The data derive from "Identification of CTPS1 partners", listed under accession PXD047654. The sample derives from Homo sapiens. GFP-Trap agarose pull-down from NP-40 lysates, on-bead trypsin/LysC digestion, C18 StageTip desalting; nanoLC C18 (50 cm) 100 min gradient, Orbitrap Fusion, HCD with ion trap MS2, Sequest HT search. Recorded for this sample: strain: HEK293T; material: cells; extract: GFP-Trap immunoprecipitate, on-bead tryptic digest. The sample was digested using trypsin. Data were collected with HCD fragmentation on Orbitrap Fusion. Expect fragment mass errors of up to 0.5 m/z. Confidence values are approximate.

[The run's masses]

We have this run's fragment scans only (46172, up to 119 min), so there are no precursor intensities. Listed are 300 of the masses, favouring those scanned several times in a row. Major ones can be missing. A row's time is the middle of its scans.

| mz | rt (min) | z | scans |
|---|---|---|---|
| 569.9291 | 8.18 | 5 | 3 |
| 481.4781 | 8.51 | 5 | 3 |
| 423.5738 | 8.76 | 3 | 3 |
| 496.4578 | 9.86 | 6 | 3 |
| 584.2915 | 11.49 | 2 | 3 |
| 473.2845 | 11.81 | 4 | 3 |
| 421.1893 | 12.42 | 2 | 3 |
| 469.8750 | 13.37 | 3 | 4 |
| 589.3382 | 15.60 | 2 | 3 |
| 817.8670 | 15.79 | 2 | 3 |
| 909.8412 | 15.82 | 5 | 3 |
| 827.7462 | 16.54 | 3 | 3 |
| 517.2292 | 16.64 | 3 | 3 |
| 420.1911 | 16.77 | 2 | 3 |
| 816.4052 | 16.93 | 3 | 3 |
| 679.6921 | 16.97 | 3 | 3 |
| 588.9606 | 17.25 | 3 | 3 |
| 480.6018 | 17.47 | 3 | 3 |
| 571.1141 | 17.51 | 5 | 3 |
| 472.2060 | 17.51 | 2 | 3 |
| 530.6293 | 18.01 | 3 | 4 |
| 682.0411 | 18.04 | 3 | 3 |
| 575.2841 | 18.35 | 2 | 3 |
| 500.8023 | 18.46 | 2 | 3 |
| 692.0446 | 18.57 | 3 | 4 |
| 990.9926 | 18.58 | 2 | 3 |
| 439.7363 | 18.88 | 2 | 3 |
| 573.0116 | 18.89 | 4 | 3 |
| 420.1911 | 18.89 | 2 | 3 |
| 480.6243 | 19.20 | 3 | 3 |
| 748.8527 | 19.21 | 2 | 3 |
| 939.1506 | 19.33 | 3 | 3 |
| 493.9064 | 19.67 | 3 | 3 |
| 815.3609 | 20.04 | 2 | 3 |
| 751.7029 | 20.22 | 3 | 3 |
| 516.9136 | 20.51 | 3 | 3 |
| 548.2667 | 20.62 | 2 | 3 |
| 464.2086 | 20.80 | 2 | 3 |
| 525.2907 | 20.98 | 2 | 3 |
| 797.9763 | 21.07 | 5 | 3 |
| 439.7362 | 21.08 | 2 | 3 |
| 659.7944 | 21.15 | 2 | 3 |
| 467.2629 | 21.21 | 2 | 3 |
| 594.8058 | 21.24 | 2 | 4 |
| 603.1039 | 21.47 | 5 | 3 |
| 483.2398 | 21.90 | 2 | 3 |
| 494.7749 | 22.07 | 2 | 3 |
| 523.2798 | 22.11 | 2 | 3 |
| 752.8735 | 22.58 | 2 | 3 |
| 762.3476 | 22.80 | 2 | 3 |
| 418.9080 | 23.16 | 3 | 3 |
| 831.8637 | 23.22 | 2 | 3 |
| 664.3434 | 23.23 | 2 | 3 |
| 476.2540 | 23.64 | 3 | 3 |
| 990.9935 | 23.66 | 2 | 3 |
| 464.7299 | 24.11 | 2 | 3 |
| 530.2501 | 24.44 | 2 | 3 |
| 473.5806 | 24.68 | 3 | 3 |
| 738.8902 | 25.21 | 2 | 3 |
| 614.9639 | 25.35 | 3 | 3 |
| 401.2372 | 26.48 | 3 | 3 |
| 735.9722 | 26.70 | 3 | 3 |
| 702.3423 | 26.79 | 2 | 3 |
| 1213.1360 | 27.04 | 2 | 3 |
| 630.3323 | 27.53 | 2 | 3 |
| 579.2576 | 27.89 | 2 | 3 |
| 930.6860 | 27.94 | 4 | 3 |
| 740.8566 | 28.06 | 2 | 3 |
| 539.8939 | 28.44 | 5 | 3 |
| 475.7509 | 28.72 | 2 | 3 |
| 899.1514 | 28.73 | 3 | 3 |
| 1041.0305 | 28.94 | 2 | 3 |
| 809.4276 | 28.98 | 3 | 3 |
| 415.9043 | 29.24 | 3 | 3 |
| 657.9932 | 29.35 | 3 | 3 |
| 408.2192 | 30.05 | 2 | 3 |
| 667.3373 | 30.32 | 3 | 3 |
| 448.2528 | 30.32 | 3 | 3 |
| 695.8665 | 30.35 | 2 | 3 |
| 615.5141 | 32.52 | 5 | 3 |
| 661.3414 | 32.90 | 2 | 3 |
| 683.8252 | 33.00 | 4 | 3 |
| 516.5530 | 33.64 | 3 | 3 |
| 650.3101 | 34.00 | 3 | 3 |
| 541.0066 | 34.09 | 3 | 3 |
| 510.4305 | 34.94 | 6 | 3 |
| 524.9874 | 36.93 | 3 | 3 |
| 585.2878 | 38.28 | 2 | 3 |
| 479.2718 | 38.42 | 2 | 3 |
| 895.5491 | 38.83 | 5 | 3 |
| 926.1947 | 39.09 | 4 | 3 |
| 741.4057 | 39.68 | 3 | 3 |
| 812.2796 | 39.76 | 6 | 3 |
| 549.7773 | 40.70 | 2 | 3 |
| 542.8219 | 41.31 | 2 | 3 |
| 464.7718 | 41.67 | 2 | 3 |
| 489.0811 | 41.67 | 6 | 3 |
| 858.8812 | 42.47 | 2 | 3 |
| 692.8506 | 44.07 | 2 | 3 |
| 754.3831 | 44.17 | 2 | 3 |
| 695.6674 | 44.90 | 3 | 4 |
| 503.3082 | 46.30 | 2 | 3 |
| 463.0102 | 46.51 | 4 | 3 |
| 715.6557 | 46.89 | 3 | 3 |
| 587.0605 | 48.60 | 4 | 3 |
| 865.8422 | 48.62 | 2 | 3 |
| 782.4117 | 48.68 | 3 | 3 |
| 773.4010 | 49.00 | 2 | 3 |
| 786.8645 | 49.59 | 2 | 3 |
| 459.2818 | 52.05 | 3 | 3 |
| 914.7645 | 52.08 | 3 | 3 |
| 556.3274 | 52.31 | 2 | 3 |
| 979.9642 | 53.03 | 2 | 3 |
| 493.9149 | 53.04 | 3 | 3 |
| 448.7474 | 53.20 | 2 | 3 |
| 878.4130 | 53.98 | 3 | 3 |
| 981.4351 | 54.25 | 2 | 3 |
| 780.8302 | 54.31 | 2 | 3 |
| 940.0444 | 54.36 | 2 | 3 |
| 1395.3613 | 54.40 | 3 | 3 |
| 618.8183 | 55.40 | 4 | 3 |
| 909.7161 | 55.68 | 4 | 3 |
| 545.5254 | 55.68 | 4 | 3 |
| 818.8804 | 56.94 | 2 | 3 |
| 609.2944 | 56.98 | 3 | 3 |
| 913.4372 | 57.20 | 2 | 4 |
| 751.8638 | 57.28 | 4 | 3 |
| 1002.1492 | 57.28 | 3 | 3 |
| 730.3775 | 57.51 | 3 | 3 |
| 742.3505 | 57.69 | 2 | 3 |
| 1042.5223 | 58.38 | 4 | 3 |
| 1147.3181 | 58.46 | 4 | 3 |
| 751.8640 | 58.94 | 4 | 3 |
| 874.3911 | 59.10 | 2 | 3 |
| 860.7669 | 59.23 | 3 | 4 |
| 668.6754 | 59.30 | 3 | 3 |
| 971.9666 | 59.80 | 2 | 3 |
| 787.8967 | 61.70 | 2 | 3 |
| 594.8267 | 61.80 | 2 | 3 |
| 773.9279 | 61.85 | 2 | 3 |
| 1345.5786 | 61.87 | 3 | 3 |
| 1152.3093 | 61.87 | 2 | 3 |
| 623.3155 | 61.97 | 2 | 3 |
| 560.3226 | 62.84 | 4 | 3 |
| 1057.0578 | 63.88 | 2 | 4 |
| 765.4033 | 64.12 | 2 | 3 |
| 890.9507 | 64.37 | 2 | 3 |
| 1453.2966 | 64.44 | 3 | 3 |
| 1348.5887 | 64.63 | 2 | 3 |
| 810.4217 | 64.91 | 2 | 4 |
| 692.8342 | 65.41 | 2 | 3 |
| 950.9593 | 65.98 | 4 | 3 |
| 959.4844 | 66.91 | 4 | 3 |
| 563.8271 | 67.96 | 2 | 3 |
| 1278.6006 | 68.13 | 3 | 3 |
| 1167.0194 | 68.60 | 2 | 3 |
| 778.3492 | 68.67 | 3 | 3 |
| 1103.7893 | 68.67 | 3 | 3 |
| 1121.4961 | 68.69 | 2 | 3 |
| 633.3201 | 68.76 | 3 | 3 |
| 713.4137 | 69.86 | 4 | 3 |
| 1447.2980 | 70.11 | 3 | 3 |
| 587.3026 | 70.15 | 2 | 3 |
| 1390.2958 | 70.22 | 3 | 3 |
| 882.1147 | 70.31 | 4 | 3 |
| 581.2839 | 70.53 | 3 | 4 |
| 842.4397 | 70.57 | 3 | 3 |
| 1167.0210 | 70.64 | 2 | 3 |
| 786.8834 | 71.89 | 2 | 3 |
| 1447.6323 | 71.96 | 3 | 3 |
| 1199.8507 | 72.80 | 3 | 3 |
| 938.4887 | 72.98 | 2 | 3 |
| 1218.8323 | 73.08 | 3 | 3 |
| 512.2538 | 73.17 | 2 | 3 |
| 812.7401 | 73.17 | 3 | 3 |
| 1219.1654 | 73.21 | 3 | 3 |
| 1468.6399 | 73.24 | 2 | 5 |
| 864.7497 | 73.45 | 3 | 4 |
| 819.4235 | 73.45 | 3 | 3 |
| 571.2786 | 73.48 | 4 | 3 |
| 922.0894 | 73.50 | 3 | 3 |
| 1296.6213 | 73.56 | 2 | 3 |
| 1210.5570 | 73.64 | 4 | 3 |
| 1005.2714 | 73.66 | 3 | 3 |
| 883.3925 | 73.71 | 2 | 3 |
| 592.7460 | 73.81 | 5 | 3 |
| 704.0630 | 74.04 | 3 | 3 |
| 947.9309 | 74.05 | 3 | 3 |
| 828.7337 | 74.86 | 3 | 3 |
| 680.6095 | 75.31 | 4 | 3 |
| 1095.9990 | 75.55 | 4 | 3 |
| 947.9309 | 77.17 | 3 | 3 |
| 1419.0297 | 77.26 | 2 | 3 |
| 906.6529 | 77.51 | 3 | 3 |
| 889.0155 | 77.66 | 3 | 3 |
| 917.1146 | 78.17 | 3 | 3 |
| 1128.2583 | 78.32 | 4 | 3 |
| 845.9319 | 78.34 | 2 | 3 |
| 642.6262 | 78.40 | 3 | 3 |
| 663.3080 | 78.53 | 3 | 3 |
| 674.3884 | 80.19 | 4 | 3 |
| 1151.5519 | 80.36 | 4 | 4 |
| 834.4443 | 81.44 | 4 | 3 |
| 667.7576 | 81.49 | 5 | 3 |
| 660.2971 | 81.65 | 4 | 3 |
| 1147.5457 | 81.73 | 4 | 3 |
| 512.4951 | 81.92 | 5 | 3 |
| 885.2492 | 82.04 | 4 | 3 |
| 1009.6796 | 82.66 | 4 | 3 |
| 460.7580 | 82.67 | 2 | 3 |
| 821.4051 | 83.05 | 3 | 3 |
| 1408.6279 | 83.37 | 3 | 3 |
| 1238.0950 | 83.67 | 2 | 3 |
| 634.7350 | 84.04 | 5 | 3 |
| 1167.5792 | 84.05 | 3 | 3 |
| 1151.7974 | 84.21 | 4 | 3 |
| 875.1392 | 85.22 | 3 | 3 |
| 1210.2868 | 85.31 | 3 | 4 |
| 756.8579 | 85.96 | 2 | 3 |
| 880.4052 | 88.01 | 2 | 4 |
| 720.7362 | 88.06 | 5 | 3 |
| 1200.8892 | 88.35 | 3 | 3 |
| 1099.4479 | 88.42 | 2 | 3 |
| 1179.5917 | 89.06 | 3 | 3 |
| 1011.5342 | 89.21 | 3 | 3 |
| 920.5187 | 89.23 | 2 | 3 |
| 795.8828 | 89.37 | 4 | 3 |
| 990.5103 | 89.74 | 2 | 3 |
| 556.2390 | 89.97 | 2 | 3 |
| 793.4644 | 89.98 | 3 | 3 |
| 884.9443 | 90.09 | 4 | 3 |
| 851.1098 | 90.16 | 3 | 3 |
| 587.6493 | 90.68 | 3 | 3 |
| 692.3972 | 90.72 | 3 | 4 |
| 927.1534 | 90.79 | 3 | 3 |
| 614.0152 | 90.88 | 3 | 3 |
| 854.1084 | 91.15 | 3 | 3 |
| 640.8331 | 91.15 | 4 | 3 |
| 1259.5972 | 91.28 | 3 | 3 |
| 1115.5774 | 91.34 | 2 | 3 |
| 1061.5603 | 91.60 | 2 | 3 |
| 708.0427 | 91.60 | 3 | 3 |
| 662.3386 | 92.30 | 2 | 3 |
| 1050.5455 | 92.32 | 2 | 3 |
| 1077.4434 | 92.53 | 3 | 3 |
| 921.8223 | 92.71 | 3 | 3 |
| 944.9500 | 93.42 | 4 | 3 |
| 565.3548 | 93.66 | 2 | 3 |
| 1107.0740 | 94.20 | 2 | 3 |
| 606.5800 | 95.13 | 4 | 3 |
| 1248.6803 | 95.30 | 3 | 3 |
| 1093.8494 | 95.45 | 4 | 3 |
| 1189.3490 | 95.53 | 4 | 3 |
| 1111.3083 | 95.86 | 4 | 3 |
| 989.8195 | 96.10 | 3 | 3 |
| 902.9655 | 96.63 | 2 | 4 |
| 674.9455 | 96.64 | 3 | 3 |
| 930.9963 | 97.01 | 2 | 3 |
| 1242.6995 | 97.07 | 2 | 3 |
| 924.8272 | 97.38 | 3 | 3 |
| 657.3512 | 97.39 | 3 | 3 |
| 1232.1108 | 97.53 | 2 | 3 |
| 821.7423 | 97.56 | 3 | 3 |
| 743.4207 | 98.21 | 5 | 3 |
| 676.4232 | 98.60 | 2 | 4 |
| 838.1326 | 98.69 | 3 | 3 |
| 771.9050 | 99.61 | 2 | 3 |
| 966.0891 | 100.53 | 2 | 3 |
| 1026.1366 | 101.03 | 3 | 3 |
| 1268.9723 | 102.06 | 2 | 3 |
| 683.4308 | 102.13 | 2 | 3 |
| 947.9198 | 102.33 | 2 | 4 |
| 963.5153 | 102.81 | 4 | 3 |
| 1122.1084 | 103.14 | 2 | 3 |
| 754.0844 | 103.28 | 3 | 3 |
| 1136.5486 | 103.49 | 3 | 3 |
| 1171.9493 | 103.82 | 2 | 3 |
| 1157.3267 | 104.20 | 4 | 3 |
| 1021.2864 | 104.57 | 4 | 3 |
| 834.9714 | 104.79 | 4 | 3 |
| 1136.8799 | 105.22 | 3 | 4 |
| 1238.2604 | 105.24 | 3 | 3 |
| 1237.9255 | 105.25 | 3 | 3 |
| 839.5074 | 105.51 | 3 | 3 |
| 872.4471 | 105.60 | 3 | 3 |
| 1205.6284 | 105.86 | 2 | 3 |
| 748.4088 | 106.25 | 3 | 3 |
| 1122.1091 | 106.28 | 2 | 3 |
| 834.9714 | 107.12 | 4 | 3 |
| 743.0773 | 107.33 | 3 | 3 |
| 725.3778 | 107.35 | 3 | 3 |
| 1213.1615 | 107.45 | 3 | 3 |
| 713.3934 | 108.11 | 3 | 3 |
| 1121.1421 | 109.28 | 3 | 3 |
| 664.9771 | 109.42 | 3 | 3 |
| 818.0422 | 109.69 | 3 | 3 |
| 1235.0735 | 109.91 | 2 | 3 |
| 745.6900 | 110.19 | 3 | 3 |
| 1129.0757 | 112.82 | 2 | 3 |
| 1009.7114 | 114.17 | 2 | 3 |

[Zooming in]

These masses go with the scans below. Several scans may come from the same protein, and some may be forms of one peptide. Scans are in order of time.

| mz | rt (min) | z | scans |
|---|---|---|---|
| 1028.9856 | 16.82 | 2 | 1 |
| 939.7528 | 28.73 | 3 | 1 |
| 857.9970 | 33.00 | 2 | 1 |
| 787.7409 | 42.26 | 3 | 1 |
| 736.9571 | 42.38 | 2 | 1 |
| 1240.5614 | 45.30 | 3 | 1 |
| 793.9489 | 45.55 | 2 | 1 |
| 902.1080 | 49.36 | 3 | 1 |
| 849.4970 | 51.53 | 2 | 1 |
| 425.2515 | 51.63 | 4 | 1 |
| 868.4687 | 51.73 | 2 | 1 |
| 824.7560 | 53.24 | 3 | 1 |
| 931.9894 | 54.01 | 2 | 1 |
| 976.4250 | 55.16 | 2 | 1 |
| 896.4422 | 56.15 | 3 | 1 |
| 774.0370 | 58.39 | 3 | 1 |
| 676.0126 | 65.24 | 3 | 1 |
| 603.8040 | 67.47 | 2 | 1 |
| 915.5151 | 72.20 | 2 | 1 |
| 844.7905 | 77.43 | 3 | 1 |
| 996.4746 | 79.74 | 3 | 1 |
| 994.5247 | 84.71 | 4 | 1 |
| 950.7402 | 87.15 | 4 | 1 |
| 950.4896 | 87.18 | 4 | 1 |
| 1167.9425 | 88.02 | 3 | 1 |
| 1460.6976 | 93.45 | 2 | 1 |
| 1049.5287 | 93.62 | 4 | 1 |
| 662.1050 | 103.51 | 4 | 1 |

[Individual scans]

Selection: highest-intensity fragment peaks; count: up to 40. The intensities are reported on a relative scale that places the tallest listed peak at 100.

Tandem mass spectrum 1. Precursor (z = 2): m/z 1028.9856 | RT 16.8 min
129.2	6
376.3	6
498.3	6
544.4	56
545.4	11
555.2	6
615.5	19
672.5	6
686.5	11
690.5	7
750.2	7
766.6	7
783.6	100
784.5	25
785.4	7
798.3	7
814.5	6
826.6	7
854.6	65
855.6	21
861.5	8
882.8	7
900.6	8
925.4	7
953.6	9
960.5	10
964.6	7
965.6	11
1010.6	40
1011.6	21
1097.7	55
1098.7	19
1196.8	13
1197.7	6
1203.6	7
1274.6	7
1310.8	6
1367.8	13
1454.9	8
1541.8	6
Top hit: GAEGGGSSSGNVSGVAPAAPAGGSR
Posterior probability: 0.99
Source protein: Protein cramped-like (CRAMP1, Q96RY5)
Assigned peaks: 129.2 -> b2, 376.3 -> y4, 498.3 -> b7-H2O, 544.4 -> y6, 545.4 -> y6 M+1, 615.5 -> y7, 672.5 -> b9-H2O, 686.5 -> y8, 690.5 -> b9, 766.6 -> y9-NH3, 783.6 -> y9, 784.5 -> y9 M+1, 854.6 -> y10, 855.6 -> y10 M+1, 861.5 -> b11, 900.6 -> y22++, 953.6 -> y11, 960.5 -> b12, 1010.6 -> y12, 1011.6 -> y12 M+1, 1097.7 -> y13, 1098.7 -> y13 M+1, 1196.8 -> y14, 1197.7 -> y14 M+1, 1203.6 -> b15, 1274.6 -> b16, 1310.8 -> y15, 1367.8 -> y16, 1454.9 -> y17, 1541.8 -> y18

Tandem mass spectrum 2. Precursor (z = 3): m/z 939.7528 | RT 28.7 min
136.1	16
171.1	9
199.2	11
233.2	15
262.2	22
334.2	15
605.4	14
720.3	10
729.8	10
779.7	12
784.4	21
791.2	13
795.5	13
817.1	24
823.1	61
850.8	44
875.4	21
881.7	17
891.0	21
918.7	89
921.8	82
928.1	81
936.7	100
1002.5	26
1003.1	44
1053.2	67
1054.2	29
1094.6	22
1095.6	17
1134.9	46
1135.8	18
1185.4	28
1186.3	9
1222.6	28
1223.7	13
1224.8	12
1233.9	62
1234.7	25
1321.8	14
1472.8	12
Top hit: YSTPTYTGGQSESHVQSASEDTVTER
Posterior probability: 0.99
Source protein: tRNA (guanine(27)-N(2))-dimethyltransferase (TRMT1L, Q7Z2T5)
Assigned peaks: 136.1 -> imm. Y, 233.2 -> b2-H2O, 334.2 -> b3-H2O, 605.4 -> y5, 720.3 -> y6, 729.8 -> y13++, 823.1 -> y23+++, 881.7 -> y16++, 936.7 -> y8, 1002.5 -> y19++, 1053.2 -> y20++, 1094.6 -> y10, 1095.6 -> y10 M+1, 1134.9 -> y21++, 1185.4 -> y22++, 1222.6 -> y11, 1223.7 -> y11 M+1, 1233.9 -> y23++, 1321.8 -> y12

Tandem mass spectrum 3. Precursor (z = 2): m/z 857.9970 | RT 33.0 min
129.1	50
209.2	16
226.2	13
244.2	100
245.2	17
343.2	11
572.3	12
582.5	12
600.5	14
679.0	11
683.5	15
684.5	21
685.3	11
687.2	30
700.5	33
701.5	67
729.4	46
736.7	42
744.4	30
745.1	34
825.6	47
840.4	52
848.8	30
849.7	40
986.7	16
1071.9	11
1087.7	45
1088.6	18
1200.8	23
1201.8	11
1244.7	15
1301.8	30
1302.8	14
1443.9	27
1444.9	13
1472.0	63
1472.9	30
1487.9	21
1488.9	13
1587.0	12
Top hit: KVWTITSVRAETVPK
Posterior probability: 0.99
Source protein: Isoform Beta of Nucleolar and coiled-body phosphoprotein 1 (NOLC1, Q14978-2)
Assigned peaks: 129.1 -> y1-H2O, 226.2 -> y2-H2O, 244.2 -> y2, 343.2 -> y3, 600.5 -> a5, 687.2 -> b12++, 701.5 -> a6, 729.4 -> b6, 736.7 -> b13++, 744.4 -> y13++, 848.8 -> p-H2O++, 986.7 -> y9, 1071.9 -> b9, 1087.7 -> y10, 1088.6 -> y10 M+1, 1200.8 -> y11, 1201.8 -> y11 M+1, 1301.8 -> y12, 1302.8 -> y12 M+1, 1443.9 -> a13, 1472.0 -> b13, 1472.9 -> b13 M+1, 1487.9 -> y13, 1488.9 -> y13 M+1, 1587.0 -> y14

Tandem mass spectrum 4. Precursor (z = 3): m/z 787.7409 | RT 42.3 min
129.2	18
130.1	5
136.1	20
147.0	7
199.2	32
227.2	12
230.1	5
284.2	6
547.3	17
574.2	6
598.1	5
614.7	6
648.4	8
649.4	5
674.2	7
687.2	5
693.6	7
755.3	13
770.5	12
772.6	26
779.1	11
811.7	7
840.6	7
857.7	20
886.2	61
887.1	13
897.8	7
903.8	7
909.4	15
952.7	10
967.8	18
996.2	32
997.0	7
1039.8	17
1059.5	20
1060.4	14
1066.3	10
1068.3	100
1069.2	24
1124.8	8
Top hit: LLGSGYGGLTGGSSRGPPVTPSSEK
Posterior probability: 0.99
Source protein: CLIP-associating protein 1 (CLASP1, Q7Z460)
Assigned peaks: 129.2 -> y1-H2O, 136.1 -> imm. Y, 147.0 -> y1, 199.2 -> a2, 227.2 -> b2, 284.2 -> b3, 547.3 -> y5, 648.4 -> y6 or b7, 772.6 -> y16++, 857.7 -> y18++ or b19++, 886.2 -> y19++, 967.8 -> y20++, 996.2 -> y21++, 1039.8 -> y22++, 1068.3 -> y23++, 1124.8 -> y24++

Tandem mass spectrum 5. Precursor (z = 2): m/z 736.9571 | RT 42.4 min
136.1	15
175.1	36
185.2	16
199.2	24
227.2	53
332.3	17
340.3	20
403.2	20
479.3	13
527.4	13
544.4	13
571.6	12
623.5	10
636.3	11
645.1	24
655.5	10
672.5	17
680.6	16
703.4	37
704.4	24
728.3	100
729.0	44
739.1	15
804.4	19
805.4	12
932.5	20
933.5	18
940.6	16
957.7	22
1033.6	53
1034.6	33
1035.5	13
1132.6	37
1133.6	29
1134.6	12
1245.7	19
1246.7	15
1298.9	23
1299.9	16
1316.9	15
Top hit: IAFAITAIKGVGRR
Posterior probability: 0.99
Source protein: Small ribosomal subunit protein uS13 (RPS18, P62269)
Assigned peaks: 175.1 -> y1, 185.2 -> b2, 332.3 -> b3, 403.2 -> b4, 479.3 -> y9++, 527.4 -> y5-NH3, 544.4 -> y5, 571.6 -> y11++, 645.1 -> y12++, 655.5 -> y6-NH3, 672.5 -> y6, 680.6 -> y13++, 728.3 -> p-H2O++, 940.6 -> y9-NH3, 957.7 -> y9, 1298.9 -> b13, 1299.9 -> b13 M+1

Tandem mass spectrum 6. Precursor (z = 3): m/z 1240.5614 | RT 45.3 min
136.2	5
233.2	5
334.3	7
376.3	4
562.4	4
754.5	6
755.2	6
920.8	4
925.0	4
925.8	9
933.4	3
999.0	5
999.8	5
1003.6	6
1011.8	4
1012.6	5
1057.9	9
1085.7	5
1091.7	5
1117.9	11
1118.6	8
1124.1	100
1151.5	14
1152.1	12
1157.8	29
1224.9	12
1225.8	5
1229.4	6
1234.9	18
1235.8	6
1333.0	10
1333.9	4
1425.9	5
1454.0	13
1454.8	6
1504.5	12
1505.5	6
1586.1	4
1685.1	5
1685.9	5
Against scan 2, this peptide measures about 902.43 Da heavier. Shifted by that mass, divided by the ion's charge: that scan's y16++ to 1333.0 (y24++ here), y19++ to 1454.0 (y27++ here), y20++ to 1504.5 (y28++ here), y21++ to 1586.1 (y29++ here), y23++ to 1685.1 (y31++ here).
Top hit: YSTPTYTGGQSESHVQSASEDTVTERVEMSVNDK
Posterior probability: 0.90
Source protein: tRNA (guanine(27)-N(2))-dimethyltransferase (TRMT1L, Q7Z2T5)
Assigned peaks: 233.2 -> b2-H2O, 334.3 -> b3-H2O, 376.3 -> y3, 562.4 -> y5, 754.5 -> y13++, 925.8 -> y25-H2O+++ or y25-NH3+++, 999.0 -> y18++, 1057.9 -> y29+++, 1117.9 -> y31-H2O+++ or y31-NH3+++, 1157.8 -> b22++, 1224.9 -> y22++, 1234.9 -> p-H2O+++, 1333.0 -> y24++, 1454.0 -> y27++, 1504.5 -> y28++, 1586.1 -> y29++, 1685.1 -> y31++

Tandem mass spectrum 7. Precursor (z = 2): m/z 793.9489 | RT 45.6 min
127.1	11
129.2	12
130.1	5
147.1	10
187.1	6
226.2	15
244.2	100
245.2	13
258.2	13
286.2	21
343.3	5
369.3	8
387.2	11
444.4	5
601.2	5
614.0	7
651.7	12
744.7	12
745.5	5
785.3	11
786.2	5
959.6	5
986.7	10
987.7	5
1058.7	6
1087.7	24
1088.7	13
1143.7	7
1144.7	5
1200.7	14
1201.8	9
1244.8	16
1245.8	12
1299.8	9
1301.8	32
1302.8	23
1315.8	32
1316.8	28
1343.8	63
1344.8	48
Compared with scan 3, the neutral mass is about 128.10 Da lighter. The peaks in common include scan 3's y2, y3, y9, y10, y11, y12 and y13++. Moved by the same mass: that scan's b13 to 1343.8 (b12 here).
Top hit: VWTITSVRAETVPK
Posterior probability: 0.99
Source protein: Isoform Beta of Nucleolar and coiled-body phosphoprotein 1 (NOLC1, Q14978-2)
Assigned peaks: 129.2 -> y1-H2O, 147.1 -> y1, 226.2 -> y2-H2O, 244.2 -> y2, 258.2 -> a2, 286.2 -> b2, 343.3 -> y3, 369.3 -> b3-H2O, 387.2 -> b3, 444.4 -> y4, 601.2 -> y11++, 614.0 -> b11-H2O++, 651.7 -> y12++, 744.7 -> y13++, 785.3 -> p-H2O++, 986.7 -> y9, 987.7 -> y9 M+1, 1087.7 -> y10, 1088.7 -> y10 M+1, 1143.7 -> b10, 1144.7 -> b10 M+1, 1200.7 -> y11, 1201.8 -> y11 M+1, 1244.8 -> b11, 1245.8 -> b11 M+1, 1301.8 -> y12, 1302.8 -> y12 M+1, 1315.8 -> a12, 1343.8 -> b12, 1344.8 -> b12 M+1

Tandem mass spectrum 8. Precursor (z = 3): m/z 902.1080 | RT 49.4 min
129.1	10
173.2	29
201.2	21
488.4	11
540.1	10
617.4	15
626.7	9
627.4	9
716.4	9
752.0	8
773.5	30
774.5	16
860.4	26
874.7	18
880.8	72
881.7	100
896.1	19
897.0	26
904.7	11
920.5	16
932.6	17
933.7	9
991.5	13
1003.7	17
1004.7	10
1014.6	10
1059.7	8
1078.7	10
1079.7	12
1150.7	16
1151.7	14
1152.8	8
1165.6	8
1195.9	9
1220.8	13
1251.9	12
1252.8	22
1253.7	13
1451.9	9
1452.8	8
Top hit: TVLAIRYDAFGEDSSSAM[Oxidation]GVENRAK isolated at M+1
Posterior probability: 0.99
Source protein: Nucleolar protein 58 (NOP58, Q9Y2X3)
Assigned peaks: 129.1 -> y1-H2O, 173.2 -> a2, 201.2 -> b2, 488.4 -> y4, 540.1 -> y10++, 617.4 -> y5, 626.7 -> y12++, 716.4 -> y6, 773.5 -> y7, 774.5 -> y7 M+1, 896.1 -> p-H2O+++, 904.7 -> a8, 920.5 -> y8, 932.6 -> b8, 933.7 -> b8 M+1, 991.5 -> y9, 1003.7 -> b9, 1004.7 -> b9 M+1, 1078.7 -> y10, 1150.7 -> b10, 1151.7 -> b10 M+1, 1165.6 -> y11 or b22++, 1195.9 -> y22++, 1451.9 -> b13, 1452.8 -> b13 M+1

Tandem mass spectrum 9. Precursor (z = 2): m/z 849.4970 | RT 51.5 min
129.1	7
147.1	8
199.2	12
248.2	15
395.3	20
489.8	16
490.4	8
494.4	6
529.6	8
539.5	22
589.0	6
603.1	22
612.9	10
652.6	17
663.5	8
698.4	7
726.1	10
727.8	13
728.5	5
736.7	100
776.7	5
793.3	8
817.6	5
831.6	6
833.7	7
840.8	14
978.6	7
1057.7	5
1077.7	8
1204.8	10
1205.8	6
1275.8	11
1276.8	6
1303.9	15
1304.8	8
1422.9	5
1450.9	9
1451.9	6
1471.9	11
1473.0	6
Top hit: LLPHIRGNVGFVFTK
Posterior probability: 0.99
Source protein: Large ribosomal subunit protein uL10 (RPLP0, P05388)
Assigned peaks: 129.1 -> y1-H2O, 147.1 -> y1, 199.2 -> a2, 248.2 -> y2, 395.3 -> y3, 494.4 -> y4, 529.6 -> b10++, 603.1 -> b11++, 652.6 -> b12++, 698.4 -> y6, 726.1 -> b13++, 727.8 -> y13-H2O++, 736.7 -> y13++, 776.7 -> b14++, 793.3 -> y14++, 840.8 -> p-H2O++, 1057.7 -> b10, 1204.8 -> b11, 1205.8 -> b11 M+1, 1275.8 -> a12, 1303.9 -> b12, 1304.8 -> b12 M+1, 1422.9 -> a13, 1450.9 -> b13, 1451.9 -> b13 M+1, 1471.9 -> y13, 1473.0 -> y13 M+1

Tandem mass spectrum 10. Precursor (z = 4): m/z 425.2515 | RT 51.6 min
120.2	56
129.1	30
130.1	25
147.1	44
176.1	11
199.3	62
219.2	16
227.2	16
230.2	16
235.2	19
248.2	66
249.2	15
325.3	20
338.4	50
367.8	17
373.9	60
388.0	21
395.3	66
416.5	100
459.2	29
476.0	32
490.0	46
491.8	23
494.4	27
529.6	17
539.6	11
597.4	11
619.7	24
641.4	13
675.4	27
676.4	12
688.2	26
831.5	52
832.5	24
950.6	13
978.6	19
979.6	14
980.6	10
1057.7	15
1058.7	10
Same neutral mass as scan 9, in a different charge state and at about the same time. Recurring here: scan 9's b10, b10++, y1, y2, y3 and y4.
Top hit: LLPHIRGNVGFVFTK
Posterior probability: 0.99
Source protein: Large ribosomal subunit protein uL10 (RPLP0, P05388)
Assigned peaks: 120.2 -> imm. F, 129.1 -> y1-H2O, 147.1 -> y1, 199.3 -> a2, 227.2 -> b2, 230.2 -> y2-H2O, 248.2 -> y2, 395.3 -> y3, 459.2 -> y12+++, 491.8 -> b9-H2O++ or y13+++, 494.4 -> y4, 529.6 -> b10++, 619.7 -> y11++, 641.4 -> y5, 688.2 -> y12++, 950.6 -> y9-H2O, 1057.7 -> b10, 1058.7 -> b10 M+1

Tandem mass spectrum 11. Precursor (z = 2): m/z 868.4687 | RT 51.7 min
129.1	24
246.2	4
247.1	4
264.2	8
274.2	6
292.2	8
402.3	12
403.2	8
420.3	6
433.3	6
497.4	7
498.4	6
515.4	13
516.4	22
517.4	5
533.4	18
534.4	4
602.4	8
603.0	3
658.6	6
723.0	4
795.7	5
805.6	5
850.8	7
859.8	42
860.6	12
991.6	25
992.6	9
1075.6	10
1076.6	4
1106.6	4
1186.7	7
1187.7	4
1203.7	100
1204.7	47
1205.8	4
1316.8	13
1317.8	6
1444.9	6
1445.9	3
Top hit: QYKIPDWFLNRQK
Posterior probability: 0.99
Source protein: Small ribosomal subunit protein uS13 (RPS18, P62269)
Assigned peaks: 129.1 -> y1-H2O, 264.2 -> a2, 274.2 -> b2-H2O, 292.2 -> b2, 402.3 -> b3-H2O, 420.3 -> b3, 515.4 -> b4-H2O, 516.4 -> b4-NH3, 517.4 -> b4-NH3 M+1, 533.4 -> b4, 534.4 -> b4 M+1, 658.6 -> y5, 723.0 -> y11++, 805.6 -> y6, 859.8 -> p-H2O++, 991.6 -> y7, 992.6 -> y7 M+1, 1106.6 -> y8, 1186.7 -> y9-NH3, 1187.7 -> y9-NH3 M+1, 1203.7 -> y9, 1204.7 -> y9 M+1, 1316.8 -> y10, 1317.8 -> y10 M+1

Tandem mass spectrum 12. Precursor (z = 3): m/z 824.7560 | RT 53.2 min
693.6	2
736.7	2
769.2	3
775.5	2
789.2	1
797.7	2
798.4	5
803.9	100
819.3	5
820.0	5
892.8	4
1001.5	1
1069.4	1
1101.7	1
Top hit: RAGELTEDEVERVITIM[Oxidation]QNPR
Posterior probability: 0.60
Source protein: Small ribosomal subunit protein uS13 (RPS18, P62269), if the peptide is right
Assigned peaks: none

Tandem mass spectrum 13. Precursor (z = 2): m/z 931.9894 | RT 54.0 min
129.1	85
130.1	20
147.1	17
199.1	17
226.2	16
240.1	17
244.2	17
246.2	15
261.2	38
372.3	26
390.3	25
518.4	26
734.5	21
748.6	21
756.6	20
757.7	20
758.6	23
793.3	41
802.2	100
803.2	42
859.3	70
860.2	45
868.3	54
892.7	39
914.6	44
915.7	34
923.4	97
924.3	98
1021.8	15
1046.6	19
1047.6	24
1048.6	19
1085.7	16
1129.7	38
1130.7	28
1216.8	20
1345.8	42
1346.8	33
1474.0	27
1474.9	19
Top hit: LIRLMEEIMSEKENK
Posterior probability: 0.99
Source protein: Probable ATP-dependent RNA helicase DDX5 (DDX5, P17844)
Assigned peaks: 129.1 -> y1-H2O, 147.1 -> y1, 244.2 -> y2-NH3, 261.2 -> y2, 372.3 -> y3-H2O, 390.3 -> y3, 518.4 -> y4, 734.5 -> y6, 756.6 -> b6, 802.2 -> b13++, 859.3 -> b14++, 923.4 -> p-H2O++, 1129.7 -> b9, 1130.7 -> b9 M+1, 1216.8 -> b10, 1345.8 -> b11, 1346.8 -> b11 M+1, 1474.0 -> b12, 1474.9 -> b12 M+1

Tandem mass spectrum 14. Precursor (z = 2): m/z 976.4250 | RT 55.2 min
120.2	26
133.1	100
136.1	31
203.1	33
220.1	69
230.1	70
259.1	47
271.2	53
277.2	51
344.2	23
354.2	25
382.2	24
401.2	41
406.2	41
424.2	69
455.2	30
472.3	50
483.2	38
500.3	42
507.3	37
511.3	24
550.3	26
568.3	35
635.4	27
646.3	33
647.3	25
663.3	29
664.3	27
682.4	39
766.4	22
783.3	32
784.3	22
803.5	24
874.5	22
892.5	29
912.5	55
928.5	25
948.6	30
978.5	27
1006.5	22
Top hit: TQNGVYSAANYTNGSFGSN
Posterior probability: 0.99
Source protein: Probable ATP-dependent RNA helicase DDX5 (DDX5, P17844)
Assigned peaks: 120.2 -> imm. F, 133.1 -> y1, 136.1 -> imm. Y, 220.1 -> y2, 230.1 -> b2, 277.2 -> y3, 344.2 -> b3, 401.2 -> b4, 424.2 -> y4, 483.2 -> b5-NH3, 500.3 -> b5, 511.3 -> y5, 550.3 -> y6-H2O, 568.3 -> y6, 635.4 -> a6, 646.3 -> b6-NH3, 663.3 -> b6, 682.4 -> y7, 766.4 -> y8-NH3, 783.3 -> y8, 803.5 -> b8-H2O, 874.5 -> b9-H2O, 892.5 -> b9, 928.5 -> y9-H2O, 978.5 -> a10, 1006.5 -> b10

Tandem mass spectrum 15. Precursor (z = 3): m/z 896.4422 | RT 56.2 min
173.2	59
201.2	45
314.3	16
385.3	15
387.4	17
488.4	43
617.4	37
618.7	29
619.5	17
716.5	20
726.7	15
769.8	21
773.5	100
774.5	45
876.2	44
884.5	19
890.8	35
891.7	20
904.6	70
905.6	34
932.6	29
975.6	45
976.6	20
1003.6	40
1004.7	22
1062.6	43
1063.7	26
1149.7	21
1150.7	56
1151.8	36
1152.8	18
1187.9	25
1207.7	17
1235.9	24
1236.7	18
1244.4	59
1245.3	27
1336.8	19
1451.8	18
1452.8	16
Top hit: TVLAIRYDAFGEDSSSAMGVENRAK
Posterior probability: 0.99
Source protein: Nucleolar protein 58 (NOP58, Q9Y2X3)
Assigned peaks: 173.2 -> a2, 201.2 -> b2, 314.3 -> b3, 385.3 -> b4, 387.4 -> y7++, 488.4 -> y4, 617.4 -> y5, 716.5 -> y6, 726.7 -> b13++, 769.8 -> y15++ or b14++, 773.5 -> y7, 774.5 -> y7 M+1, 890.8 -> p-H2O+++, 904.6 -> y8, 905.6 -> y8 M+1, 932.6 -> b8, 975.6 -> y9, 976.6 -> y9 M+1, 1003.6 -> b9, 1004.7 -> b9 M+1, 1062.6 -> y10, 1063.7 -> y10 M+1, 1149.7 -> y11, 1150.7 -> b10, 1151.8 -> b10 M+1, 1187.9 -> y22++, 1207.7 -> b11, 1235.9 -> b23++, 1244.4 -> y23++, 1336.8 -> b12, 1451.8 -> b13, 1452.8 -> b13 M+1

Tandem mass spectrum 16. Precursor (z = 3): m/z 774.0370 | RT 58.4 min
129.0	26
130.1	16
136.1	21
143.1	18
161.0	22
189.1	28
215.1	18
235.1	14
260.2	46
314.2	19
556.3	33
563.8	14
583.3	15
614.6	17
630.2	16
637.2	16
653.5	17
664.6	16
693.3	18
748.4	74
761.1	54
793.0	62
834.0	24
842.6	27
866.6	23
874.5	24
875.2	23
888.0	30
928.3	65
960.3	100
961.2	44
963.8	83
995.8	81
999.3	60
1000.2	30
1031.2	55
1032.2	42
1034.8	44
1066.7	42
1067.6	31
Top hit: GMAAAGNYAWVNRSSM[Oxidation]TFLTR
Posterior probability: 0.90
Source protein: RNA-splicing ligase RtcB homolog (RTCB, Q9Y3I0)
Assigned peaks: 136.1 -> imm. Y, 161.0 -> a2, 189.1 -> b2, 260.2 -> b3, 583.3 -> y14+++, 614.6 -> y10++, 637.2 -> y5, 664.6 -> y11++, 793.0 -> y13++, 842.6 -> b16++, 874.5 -> y14++, 960.3 -> y16++, 995.8 -> y17++, 1031.2 -> y18++, 1066.7 -> y19++

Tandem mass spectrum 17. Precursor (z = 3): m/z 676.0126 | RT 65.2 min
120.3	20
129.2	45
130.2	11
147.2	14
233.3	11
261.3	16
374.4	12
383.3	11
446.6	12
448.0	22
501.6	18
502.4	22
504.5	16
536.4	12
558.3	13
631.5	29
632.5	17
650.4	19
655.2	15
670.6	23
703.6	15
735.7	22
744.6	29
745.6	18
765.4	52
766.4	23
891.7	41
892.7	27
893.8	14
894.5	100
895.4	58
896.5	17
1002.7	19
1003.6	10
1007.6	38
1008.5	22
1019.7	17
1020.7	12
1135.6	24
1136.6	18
Top hit: [Acetyl]-SRSYNDELQFLEKINK
Posterior probability: 0.99
Source protein: RNA-splicing ligase RtcB homolog (RTCB, Q9Y3I0)
Assigned peaks: 120.3 -> imm. F, 129.2 -> y1-H2O, 147.2 -> y1, 261.3 -> y2, 374.4 -> y3, 383.3 -> b6++, 446.6 -> y7++, 448.0 -> b7++, 501.6 -> y8-H2O++, 502.4 -> y4, 504.5 -> b8++, 536.4 -> b4, 631.5 -> y5, 650.4 -> b5, 744.6 -> y6, 745.6 -> y6 M+1, 765.4 -> b6, 766.4 -> b6 M+1, 891.7 -> y7, 892.7 -> y7 M+1, 894.5 -> b7, 895.4 -> b7 M+1, 1002.7 -> y8-NH3, 1003.6 -> y8-NH3 M+1, 1007.6 -> b8, 1008.5 -> b8 M+1, 1019.7 -> y8, 1020.7 -> y8 M+1, 1135.6 -> b9, 1136.6 -> b9 M+1

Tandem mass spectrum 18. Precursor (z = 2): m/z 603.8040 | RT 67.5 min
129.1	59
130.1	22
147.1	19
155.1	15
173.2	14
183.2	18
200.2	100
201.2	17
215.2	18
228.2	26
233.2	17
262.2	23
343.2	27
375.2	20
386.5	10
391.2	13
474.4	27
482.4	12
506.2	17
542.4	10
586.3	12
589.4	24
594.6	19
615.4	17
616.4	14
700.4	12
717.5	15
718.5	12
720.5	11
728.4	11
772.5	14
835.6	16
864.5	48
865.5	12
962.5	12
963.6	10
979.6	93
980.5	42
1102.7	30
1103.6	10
Top hit: NLDFQDVLDK
Posterior probability: 0.99
Source protein: RNA-splicing ligase RtcB homolog (RTCB, Q9Y3I0)
Assigned peaks: 129.1 -> y1-H2O, 147.1 -> y1, 200.2 -> a2, 228.2 -> b2, 262.2 -> y2, 343.2 -> b3, 375.2 -> y3, 474.4 -> y4, 589.4 -> y5, 700.4 -> y6-NH3, 717.5 -> y6, 864.5 -> y7, 865.5 -> y7 M+1, 962.5 -> y8-NH3, 979.6 -> y8, 980.5 -> y8 M+1

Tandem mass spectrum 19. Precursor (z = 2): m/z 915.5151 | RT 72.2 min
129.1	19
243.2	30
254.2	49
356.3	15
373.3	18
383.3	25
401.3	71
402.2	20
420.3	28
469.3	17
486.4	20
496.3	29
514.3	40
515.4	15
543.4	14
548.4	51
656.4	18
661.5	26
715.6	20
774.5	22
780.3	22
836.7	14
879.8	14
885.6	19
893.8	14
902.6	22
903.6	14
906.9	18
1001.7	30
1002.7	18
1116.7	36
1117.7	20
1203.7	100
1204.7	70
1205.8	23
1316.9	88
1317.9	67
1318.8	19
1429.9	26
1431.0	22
Top hit: GTIEILSDVQLIKTGDK
Posterior probability: 0.99
Source protein: Large ribosomal subunit protein uL10 (RPLP0, P05388) (or a close relative)
Assigned peaks: 129.1 -> y1-H2O, 254.2 -> b3-H2O, 373.3 -> a4, 383.3 -> b4-H2O, 401.3 -> b4, 420.3 -> y4, 486.4 -> a5, 496.3 -> b5-H2O, 514.3 -> b5, 515.4 -> b5 M+1, 548.4 -> y5, 661.5 -> y6, 715.6 -> y13++, 774.5 -> y7, 780.3 -> y14++, 836.7 -> y15++, 885.6 -> y8-NH3, 902.6 -> y8, 903.6 -> y8 M+1, 906.9 -> p-H2O++, 1001.7 -> y9, 1002.7 -> y9 M+1, 1116.7 -> y10, 1117.7 -> y10 M+1, 1203.7 -> y11, 1204.7 -> y11 M+1, 1316.9 -> y12, 1317.9 -> y12 M+1, 1429.9 -> y13, 1431.0 -> y13 M+1

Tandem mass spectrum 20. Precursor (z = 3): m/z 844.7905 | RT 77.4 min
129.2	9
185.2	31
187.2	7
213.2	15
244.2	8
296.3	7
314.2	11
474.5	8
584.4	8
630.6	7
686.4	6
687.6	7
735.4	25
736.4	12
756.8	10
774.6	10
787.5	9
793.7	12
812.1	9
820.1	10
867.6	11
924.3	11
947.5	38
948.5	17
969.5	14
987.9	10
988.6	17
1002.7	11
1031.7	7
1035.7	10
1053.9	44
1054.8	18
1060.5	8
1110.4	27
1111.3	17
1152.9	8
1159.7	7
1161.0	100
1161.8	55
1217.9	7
Top hit: VITIMQNPRQYKIPDWFLNR
Posterior probability: 0.90
Source protein: Small ribosomal subunit protein uS13 (RPS18, P62269)
Assigned peaks: 185.2 -> a2, 213.2 -> b2, 296.3 -> b3-H2O, 314.2 -> b3, 474.5 -> y7++, 686.4 -> b6, 735.4 -> y5, 736.4 -> y5 M+1, 793.7 -> b13++, 812.1 -> y19+++, 924.3 -> y14++, 947.5 -> y7, 948.5 -> y7 M+1, 987.9 -> y15++, 1053.9 -> y16++, 1060.5 -> y8, 1110.4 -> y17++, 1161.0 -> y18++

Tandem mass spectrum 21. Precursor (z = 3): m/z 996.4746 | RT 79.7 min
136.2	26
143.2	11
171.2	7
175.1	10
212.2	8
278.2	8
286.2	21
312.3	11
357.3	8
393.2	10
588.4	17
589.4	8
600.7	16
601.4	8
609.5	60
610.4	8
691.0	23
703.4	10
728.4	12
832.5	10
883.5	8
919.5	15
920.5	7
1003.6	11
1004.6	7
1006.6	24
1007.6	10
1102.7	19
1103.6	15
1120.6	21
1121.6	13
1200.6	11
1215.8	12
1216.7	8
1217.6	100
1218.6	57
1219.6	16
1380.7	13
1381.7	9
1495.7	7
Top hit: GLDVEDVKFVINYDYPNSSEDYIHR
Posterior probability: 0.99
Source protein: Probable ATP-dependent RNA helicase DDX5 (DDX5, P17844)
Assigned peaks: 136.2 -> imm. Y, 143.2 -> a2, 171.2 -> b2, 175.1 -> y1, 286.2 -> b3, 312.3 -> y2, 357.3 -> a4, 588.4 -> y4, 589.4 -> y4 M+1, 601.4 -> a6, 609.5 -> y10++, 691.0 -> y11++, 703.4 -> y5, 728.4 -> b7, 832.5 -> y6, 919.5 -> y7, 920.5 -> y7 M+1, 1003.6 -> b9, 1004.6 -> b9 M+1, 1006.6 -> y8, 1007.6 -> y8 M+1, 1102.7 -> b10, 1103.6 -> b10 M+1, 1120.6 -> y9, 1121.6 -> y9 M+1, 1200.6 -> b21++ or y10-NH3, 1215.8 -> b11, 1216.7 -> b11 M+1, 1217.6 -> y10, 1218.6 -> y10 M+1, 1380.7 -> y11, 1381.7 -> y11 M+1, 1495.7 -> y12

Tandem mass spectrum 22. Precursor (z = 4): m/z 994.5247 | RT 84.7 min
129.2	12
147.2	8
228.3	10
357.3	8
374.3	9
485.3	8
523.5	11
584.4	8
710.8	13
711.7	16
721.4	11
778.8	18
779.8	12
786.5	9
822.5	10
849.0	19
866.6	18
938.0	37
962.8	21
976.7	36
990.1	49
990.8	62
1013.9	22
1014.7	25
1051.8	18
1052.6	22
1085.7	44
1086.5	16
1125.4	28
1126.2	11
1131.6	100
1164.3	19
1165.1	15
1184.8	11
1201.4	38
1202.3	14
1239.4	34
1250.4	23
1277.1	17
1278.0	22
Top hit: VQEQVHTLLSQDQAQAARLPPQDFLDRLSSLDNLK isolated at M+1
Posterior probability: 0.90
Source protein: Cytoskeleton-associated protein 4 (CKAP4, Q07065)
Assigned peaks: 129.2 -> y1-H2O, 147.2 -> y1, 228.3 -> b2, 357.3 -> b3, 374.3 -> y3, 485.3 -> b4, 523.5 -> y9++, 584.4 -> b5 or y5-H2O, 710.8 -> y12++, 721.4 -> b6, 822.5 -> b7, 976.7 -> y26+++, 990.1 -> p-H2O++++, 1013.9 -> y27+++, 1051.8 -> y28+++, 1085.7 -> y29+++, 1164.3 -> y31+++, 1201.4 -> b32+++, 1239.4 -> b33+++, 1278.0 -> b23++

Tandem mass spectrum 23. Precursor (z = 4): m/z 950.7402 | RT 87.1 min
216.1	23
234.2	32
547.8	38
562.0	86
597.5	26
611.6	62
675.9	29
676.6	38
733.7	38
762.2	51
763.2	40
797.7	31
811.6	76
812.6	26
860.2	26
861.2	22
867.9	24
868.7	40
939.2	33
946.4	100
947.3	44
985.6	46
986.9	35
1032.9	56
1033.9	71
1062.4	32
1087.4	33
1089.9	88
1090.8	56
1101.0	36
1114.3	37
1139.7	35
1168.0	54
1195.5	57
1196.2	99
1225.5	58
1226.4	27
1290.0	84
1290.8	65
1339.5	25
Top hit: SQGLDSRLQHVEDGVLSMQVASARQTESLESLLSK isolated at M+1
Posterior probability: 0.90
Source protein: Cytoskeleton-associated protein 4 (CKAP4, Q07065)
Assigned peaks: 216.1 -> b2, 234.2 -> y2, 562.0 -> b10++, 611.6 -> b11++, 675.9 -> b12++, 676.6 -> y6, 733.7 -> b13++, 762.2 -> b14++, 811.6 -> b15++, 860.2 -> y16++ or y24+++, 867.9 -> b16++, 939.2 -> y26+++, 946.4 -> p-H2O++++, 985.6 -> b9, 1089.9 -> y20++, 1114.3 -> b31+++, 1168.0 -> y22++, 1195.5 -> y33+++, 1225.5 -> y23++, 1290.0 -> y24++, 1339.5 -> y25++

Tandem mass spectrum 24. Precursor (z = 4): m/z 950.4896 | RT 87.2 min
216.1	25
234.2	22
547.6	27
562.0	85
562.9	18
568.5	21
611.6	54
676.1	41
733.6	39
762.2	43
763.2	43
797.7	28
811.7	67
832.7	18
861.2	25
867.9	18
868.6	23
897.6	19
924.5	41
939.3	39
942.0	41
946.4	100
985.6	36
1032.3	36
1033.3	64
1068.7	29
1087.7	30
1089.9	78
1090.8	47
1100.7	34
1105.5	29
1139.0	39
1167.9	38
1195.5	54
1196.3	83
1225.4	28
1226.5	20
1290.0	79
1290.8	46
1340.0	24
Top hit: SQGLDSRLQHVEDGVLSMQVASARQTESLESLLSK
Posterior probability: 0.90
Source protein: Cytoskeleton-associated protein 4 (CKAP4, Q07065)
Assigned peaks: 216.1 -> b2, 234.2 -> y2, 547.6 -> y5, 562.0 -> b10++, 611.6 -> b11++, 676.1 -> b12++, 733.6 -> b13++, 762.2 -> b14++, 811.7 -> b15++, 867.9 -> b16++, 924.5 -> y17++, 939.3 -> y26+++, 985.6 -> b9, 1033.3 -> y19++, 1089.9 -> y20++, 1100.7 -> y30+++, 1105.5 -> b10-NH3, 1139.0 -> y21++, 1167.9 -> y22++, 1195.5 -> y33+++, 1196.3 -> b23-H2O++, 1225.4 -> y23++, 1290.0 -> y24++

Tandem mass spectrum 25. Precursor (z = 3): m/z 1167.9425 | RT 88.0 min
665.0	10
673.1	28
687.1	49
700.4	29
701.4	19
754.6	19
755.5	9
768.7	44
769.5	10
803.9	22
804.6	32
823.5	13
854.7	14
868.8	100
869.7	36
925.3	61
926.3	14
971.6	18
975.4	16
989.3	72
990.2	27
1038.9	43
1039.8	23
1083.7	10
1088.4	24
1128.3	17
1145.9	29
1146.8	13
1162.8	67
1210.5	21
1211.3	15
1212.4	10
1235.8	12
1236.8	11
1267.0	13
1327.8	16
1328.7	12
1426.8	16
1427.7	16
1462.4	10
Top hit: RGLPQLGTLGAGNHYAEIQVVDEIFNEYAAKK
Posterior probability: 0.90
Source protein: RNA-splicing ligase RtcB homolog (RTCB, Q9Y3I0)
Assigned peaks: 687.1 -> b14++, 768.7 -> b15++, 803.9 -> b16++, 823.5 -> b8 or y7, 868.8 -> b17++, 925.3 -> b18++, 989.3 -> b19++, 1038.9 -> b20++, 1083.7 -> y9, 1088.4 -> b21++, 1145.9 -> b22++, 1235.8 -> b13, 1236.8 -> b13 M+1, 1267.0 -> b24++, 1327.8 -> y11, 1328.7 -> y11 M+1, 1426.8 -> y12, 1427.7 -> y12 M+1

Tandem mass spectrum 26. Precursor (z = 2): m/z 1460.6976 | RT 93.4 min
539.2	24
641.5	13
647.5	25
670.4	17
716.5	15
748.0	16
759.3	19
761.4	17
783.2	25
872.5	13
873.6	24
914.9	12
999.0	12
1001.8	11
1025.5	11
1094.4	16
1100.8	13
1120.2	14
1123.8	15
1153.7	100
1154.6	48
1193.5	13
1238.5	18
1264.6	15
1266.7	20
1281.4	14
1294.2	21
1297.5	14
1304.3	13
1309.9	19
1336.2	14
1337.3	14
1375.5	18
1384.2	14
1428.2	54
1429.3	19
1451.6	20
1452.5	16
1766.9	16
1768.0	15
Top hit: SVEERDSGSFVAFQNIPGSELMSSFAK isolated at M+1
Posterior probability: 0.90
Source protein: Lamina-associated polypeptide 2, isoform alpha (TMPO, P42166)
Assigned peaks: 539.2 -> y5, 670.4 -> y6, 716.5 -> b6, 783.2 -> y7, 1094.4 -> b10, 1153.7 -> y11, 1154.6 -> y11 M+1, 1193.5 -> b11, 1238.5 -> y23++, 1264.6 -> b12, 1266.7 -> y12, 1451.6 -> p-H2O++, 1766.9 -> b16, 1768.0 -> b16 M+1

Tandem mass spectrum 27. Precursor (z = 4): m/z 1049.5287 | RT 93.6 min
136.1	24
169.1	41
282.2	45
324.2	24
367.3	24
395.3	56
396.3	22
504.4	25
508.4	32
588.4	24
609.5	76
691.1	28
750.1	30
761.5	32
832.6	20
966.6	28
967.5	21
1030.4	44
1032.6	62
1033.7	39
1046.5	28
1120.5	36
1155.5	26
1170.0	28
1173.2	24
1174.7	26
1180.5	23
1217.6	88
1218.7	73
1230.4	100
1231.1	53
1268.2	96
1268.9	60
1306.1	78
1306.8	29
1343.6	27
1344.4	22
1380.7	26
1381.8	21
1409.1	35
Compared with scan 21, the neutral mass is about 1207.68 Da heavier. The peaks in common include that scan's y4, y6, y9, y10, y10++, y11 and y11++.
Top hit: APILIATDVASRGLDVEDVKFVINYDYPNSSEDYIHR
Posterior probability: 0.90
Source protein: Probable ATP-dependent RNA helicase DDX5 (DDX5, P17844)
Assigned peaks: 136.1 -> imm. Y, 169.1 -> b2, 282.2 -> b3, 367.3 -> a4, 395.3 -> b4, 508.4 -> b5, 588.4 -> y4, 609.5 -> y10++, 691.1 -> y11++, 832.6 -> y6, 1032.6 -> b20++, 1120.5 -> y9, 1155.5 -> b22++, 1180.5 -> y19++, 1217.6 -> y10, 1218.7 -> y10 M+1, 1230.4 -> y32+++, 1380.7 -> y11, 1381.8 -> y11 M+1, 1409.1 -> y23++

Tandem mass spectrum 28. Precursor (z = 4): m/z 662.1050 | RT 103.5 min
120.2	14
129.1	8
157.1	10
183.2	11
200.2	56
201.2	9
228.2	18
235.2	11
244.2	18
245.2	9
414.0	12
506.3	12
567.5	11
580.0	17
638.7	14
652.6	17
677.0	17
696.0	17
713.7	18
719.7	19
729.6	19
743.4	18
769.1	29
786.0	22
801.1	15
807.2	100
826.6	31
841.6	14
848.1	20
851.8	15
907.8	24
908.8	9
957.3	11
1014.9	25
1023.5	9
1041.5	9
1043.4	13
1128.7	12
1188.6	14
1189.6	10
Top hit: NLDFQDVLDKLADM[Oxidation]GIAIRVASPK
Posterior probability: 0.99
Source protein: RNA-splicing ligase RtcB homolog (RTCB, Q9Y3I0)
Assigned peaks: 120.2 -> imm. F, 129.1 -> y1-H2O, 200.2 -> a2, 228.2 -> b2, 244.2 -> y2, 506.3 -> y10++, 580.0 -> y11++, 638.7 -> y18+++, 677.0 -> y19+++, 719.7 -> y20+++, 729.6 -> y14++, 807.2 -> y22+++, 841.6 -> y8, 907.8 -> y17++, 957.3 -> y18++, 1014.9 -> y19++, 1188.6 -> b10, 1189.6 -> b10 M+1

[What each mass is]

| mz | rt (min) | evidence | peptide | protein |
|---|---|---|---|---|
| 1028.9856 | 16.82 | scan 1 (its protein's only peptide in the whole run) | GAEGGGSSSGNVSGVAPAAPAGGSR | CRAMP1 (rests on one peptide) |
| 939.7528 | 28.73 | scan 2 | YSTPTYTGGQSESHVQSASEDTVTER | TRMT1L |
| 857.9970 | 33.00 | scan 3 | KVWTITSVRAETVPK | NOLC1 |
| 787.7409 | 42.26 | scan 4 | LLGSGYGGLTGGSSRGPPVTPSSEK | CLASP1 |
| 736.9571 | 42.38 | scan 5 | IAFAITAIKGVGRR | RPS18 |
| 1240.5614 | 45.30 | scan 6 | YSTPTYTGGQSESHVQSASEDTVTERVEMSVNDK | TRMT1L |
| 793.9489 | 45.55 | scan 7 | VWTITSVRAETVPK | NOLC1 |
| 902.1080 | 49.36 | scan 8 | TVLAIRYDAFGEDSSSAM[Oxidation]GVENRAK isolated at M+1 | NOP58 |
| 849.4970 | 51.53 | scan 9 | LLPHIRGNVGFVFTK | RPLP0 |
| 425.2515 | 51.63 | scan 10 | LLPHIRGNVGFVFTK | RPLP0 |
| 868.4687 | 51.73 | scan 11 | QYKIPDWFLNRQK | RPS18 |
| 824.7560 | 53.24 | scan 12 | RAGELTEDEVERVITIM[Oxidation]QNPR (uncertain) | RPS18, if the peptide is right |
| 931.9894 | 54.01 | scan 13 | LIRLMEEIMSEKENK | DDX5 |
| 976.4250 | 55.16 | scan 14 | TQNGVYSAANYTNGSFGSN | DDX5 |
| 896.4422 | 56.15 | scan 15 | TVLAIRYDAFGEDSSSAMGVENRAK | NOP58 |
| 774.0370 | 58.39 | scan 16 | GMAAAGNYAWVNRSSM[Oxidation]TFLTR | RTCB |
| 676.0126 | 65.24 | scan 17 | [Acetyl]-SRSYNDELQFLEKINK | RTCB |
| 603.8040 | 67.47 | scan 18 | NLDFQDVLDK | RTCB |
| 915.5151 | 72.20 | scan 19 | GTIEILSDVQLIKTGDK | RPLP0 (or a close relative) |
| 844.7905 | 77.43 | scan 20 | VITIMQNPRQYKIPDWFLNR | RPS18 |
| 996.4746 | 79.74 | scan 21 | GLDVEDVKFVINYDYPNSSEDYIHR | DDX5 |
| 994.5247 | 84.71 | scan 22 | VQEQVHTLLSQDQAQAARLPPQDFLDRLSSLDNLK isolated at M+1 | CKAP4 |
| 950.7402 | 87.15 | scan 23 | SQGLDSRLQHVEDGVLSMQVASARQTESLESLLSK isolated at M+1 | CKAP4 |
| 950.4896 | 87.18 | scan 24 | SQGLDSRLQHVEDGVLSMQVASARQTESLESLLSK | CKAP4 |
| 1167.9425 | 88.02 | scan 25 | RGLPQLGTLGAGNHYAEIQVVDEIFNEYAAKK | RTCB |
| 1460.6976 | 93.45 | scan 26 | SVEERDSGSFVAFQNIPGSELMSSFAK isolated at M+1 | TMPO |
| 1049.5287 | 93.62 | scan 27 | APILIATDVASRGLDVEDVKFVINYDYPNSSEDYIHR | DDX5 |
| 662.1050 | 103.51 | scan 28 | NLDFQDVLDKLADM[Oxidation]GIAIRVASPK | RTCB |

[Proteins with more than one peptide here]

- Scans 2 and 6: 2 peptides of tRNA (guanine(27)-N(2))-dimethyltransferase (TRMT1L, Q7Z2T5). These scans cover residues 691-724 of its 733 residues.
- Scans 3 and 7: 2 peptides of Isoform Beta of Nucleolar and coiled-body phosphoprotein 1 (NOLC1, Q14978-2). These scans cover residues 241-255 of its 709 residues.
- Scans 5, 11 and 20: 3 peptides of Small ribosomal subunit protein uS13 (RPS18, P62269). These scans cover residues 26-39 and 67-88 of its 152 residues. Scan 12 may belong here too.
- Scans 9, 10 and 19: 2 peptides of Large ribosomal subunit protein uL10 (RPLP0, P05388). These scans cover residues 78-92 and 150-166 of its 317 residues. 1 of the peptides could also come from a close relative.
- Scans 13, 14, 21 and 27: 4 peptides of Probable ATP-dependent RNA helicase DDX5 (DDX5, P17844). These scans cover residues 329-343, 392-428 and 530-548 of its 614 residues.
- Scans 16, 17, 18, 25 and 28: 5 peptides of RNA-splicing ligase RtcB homolog (RTCB, Q9Y3I0). These scans cover residues 2-17, 214-245, 309-329 and 442-465 of its 505 residues.
- Scans 22, 23 and 24: 2 peptides of Cytoskeleton-associated protein 4 (CKAP4, Q07065). These scans cover residues 406-440 and 506-540 of its 602 residues.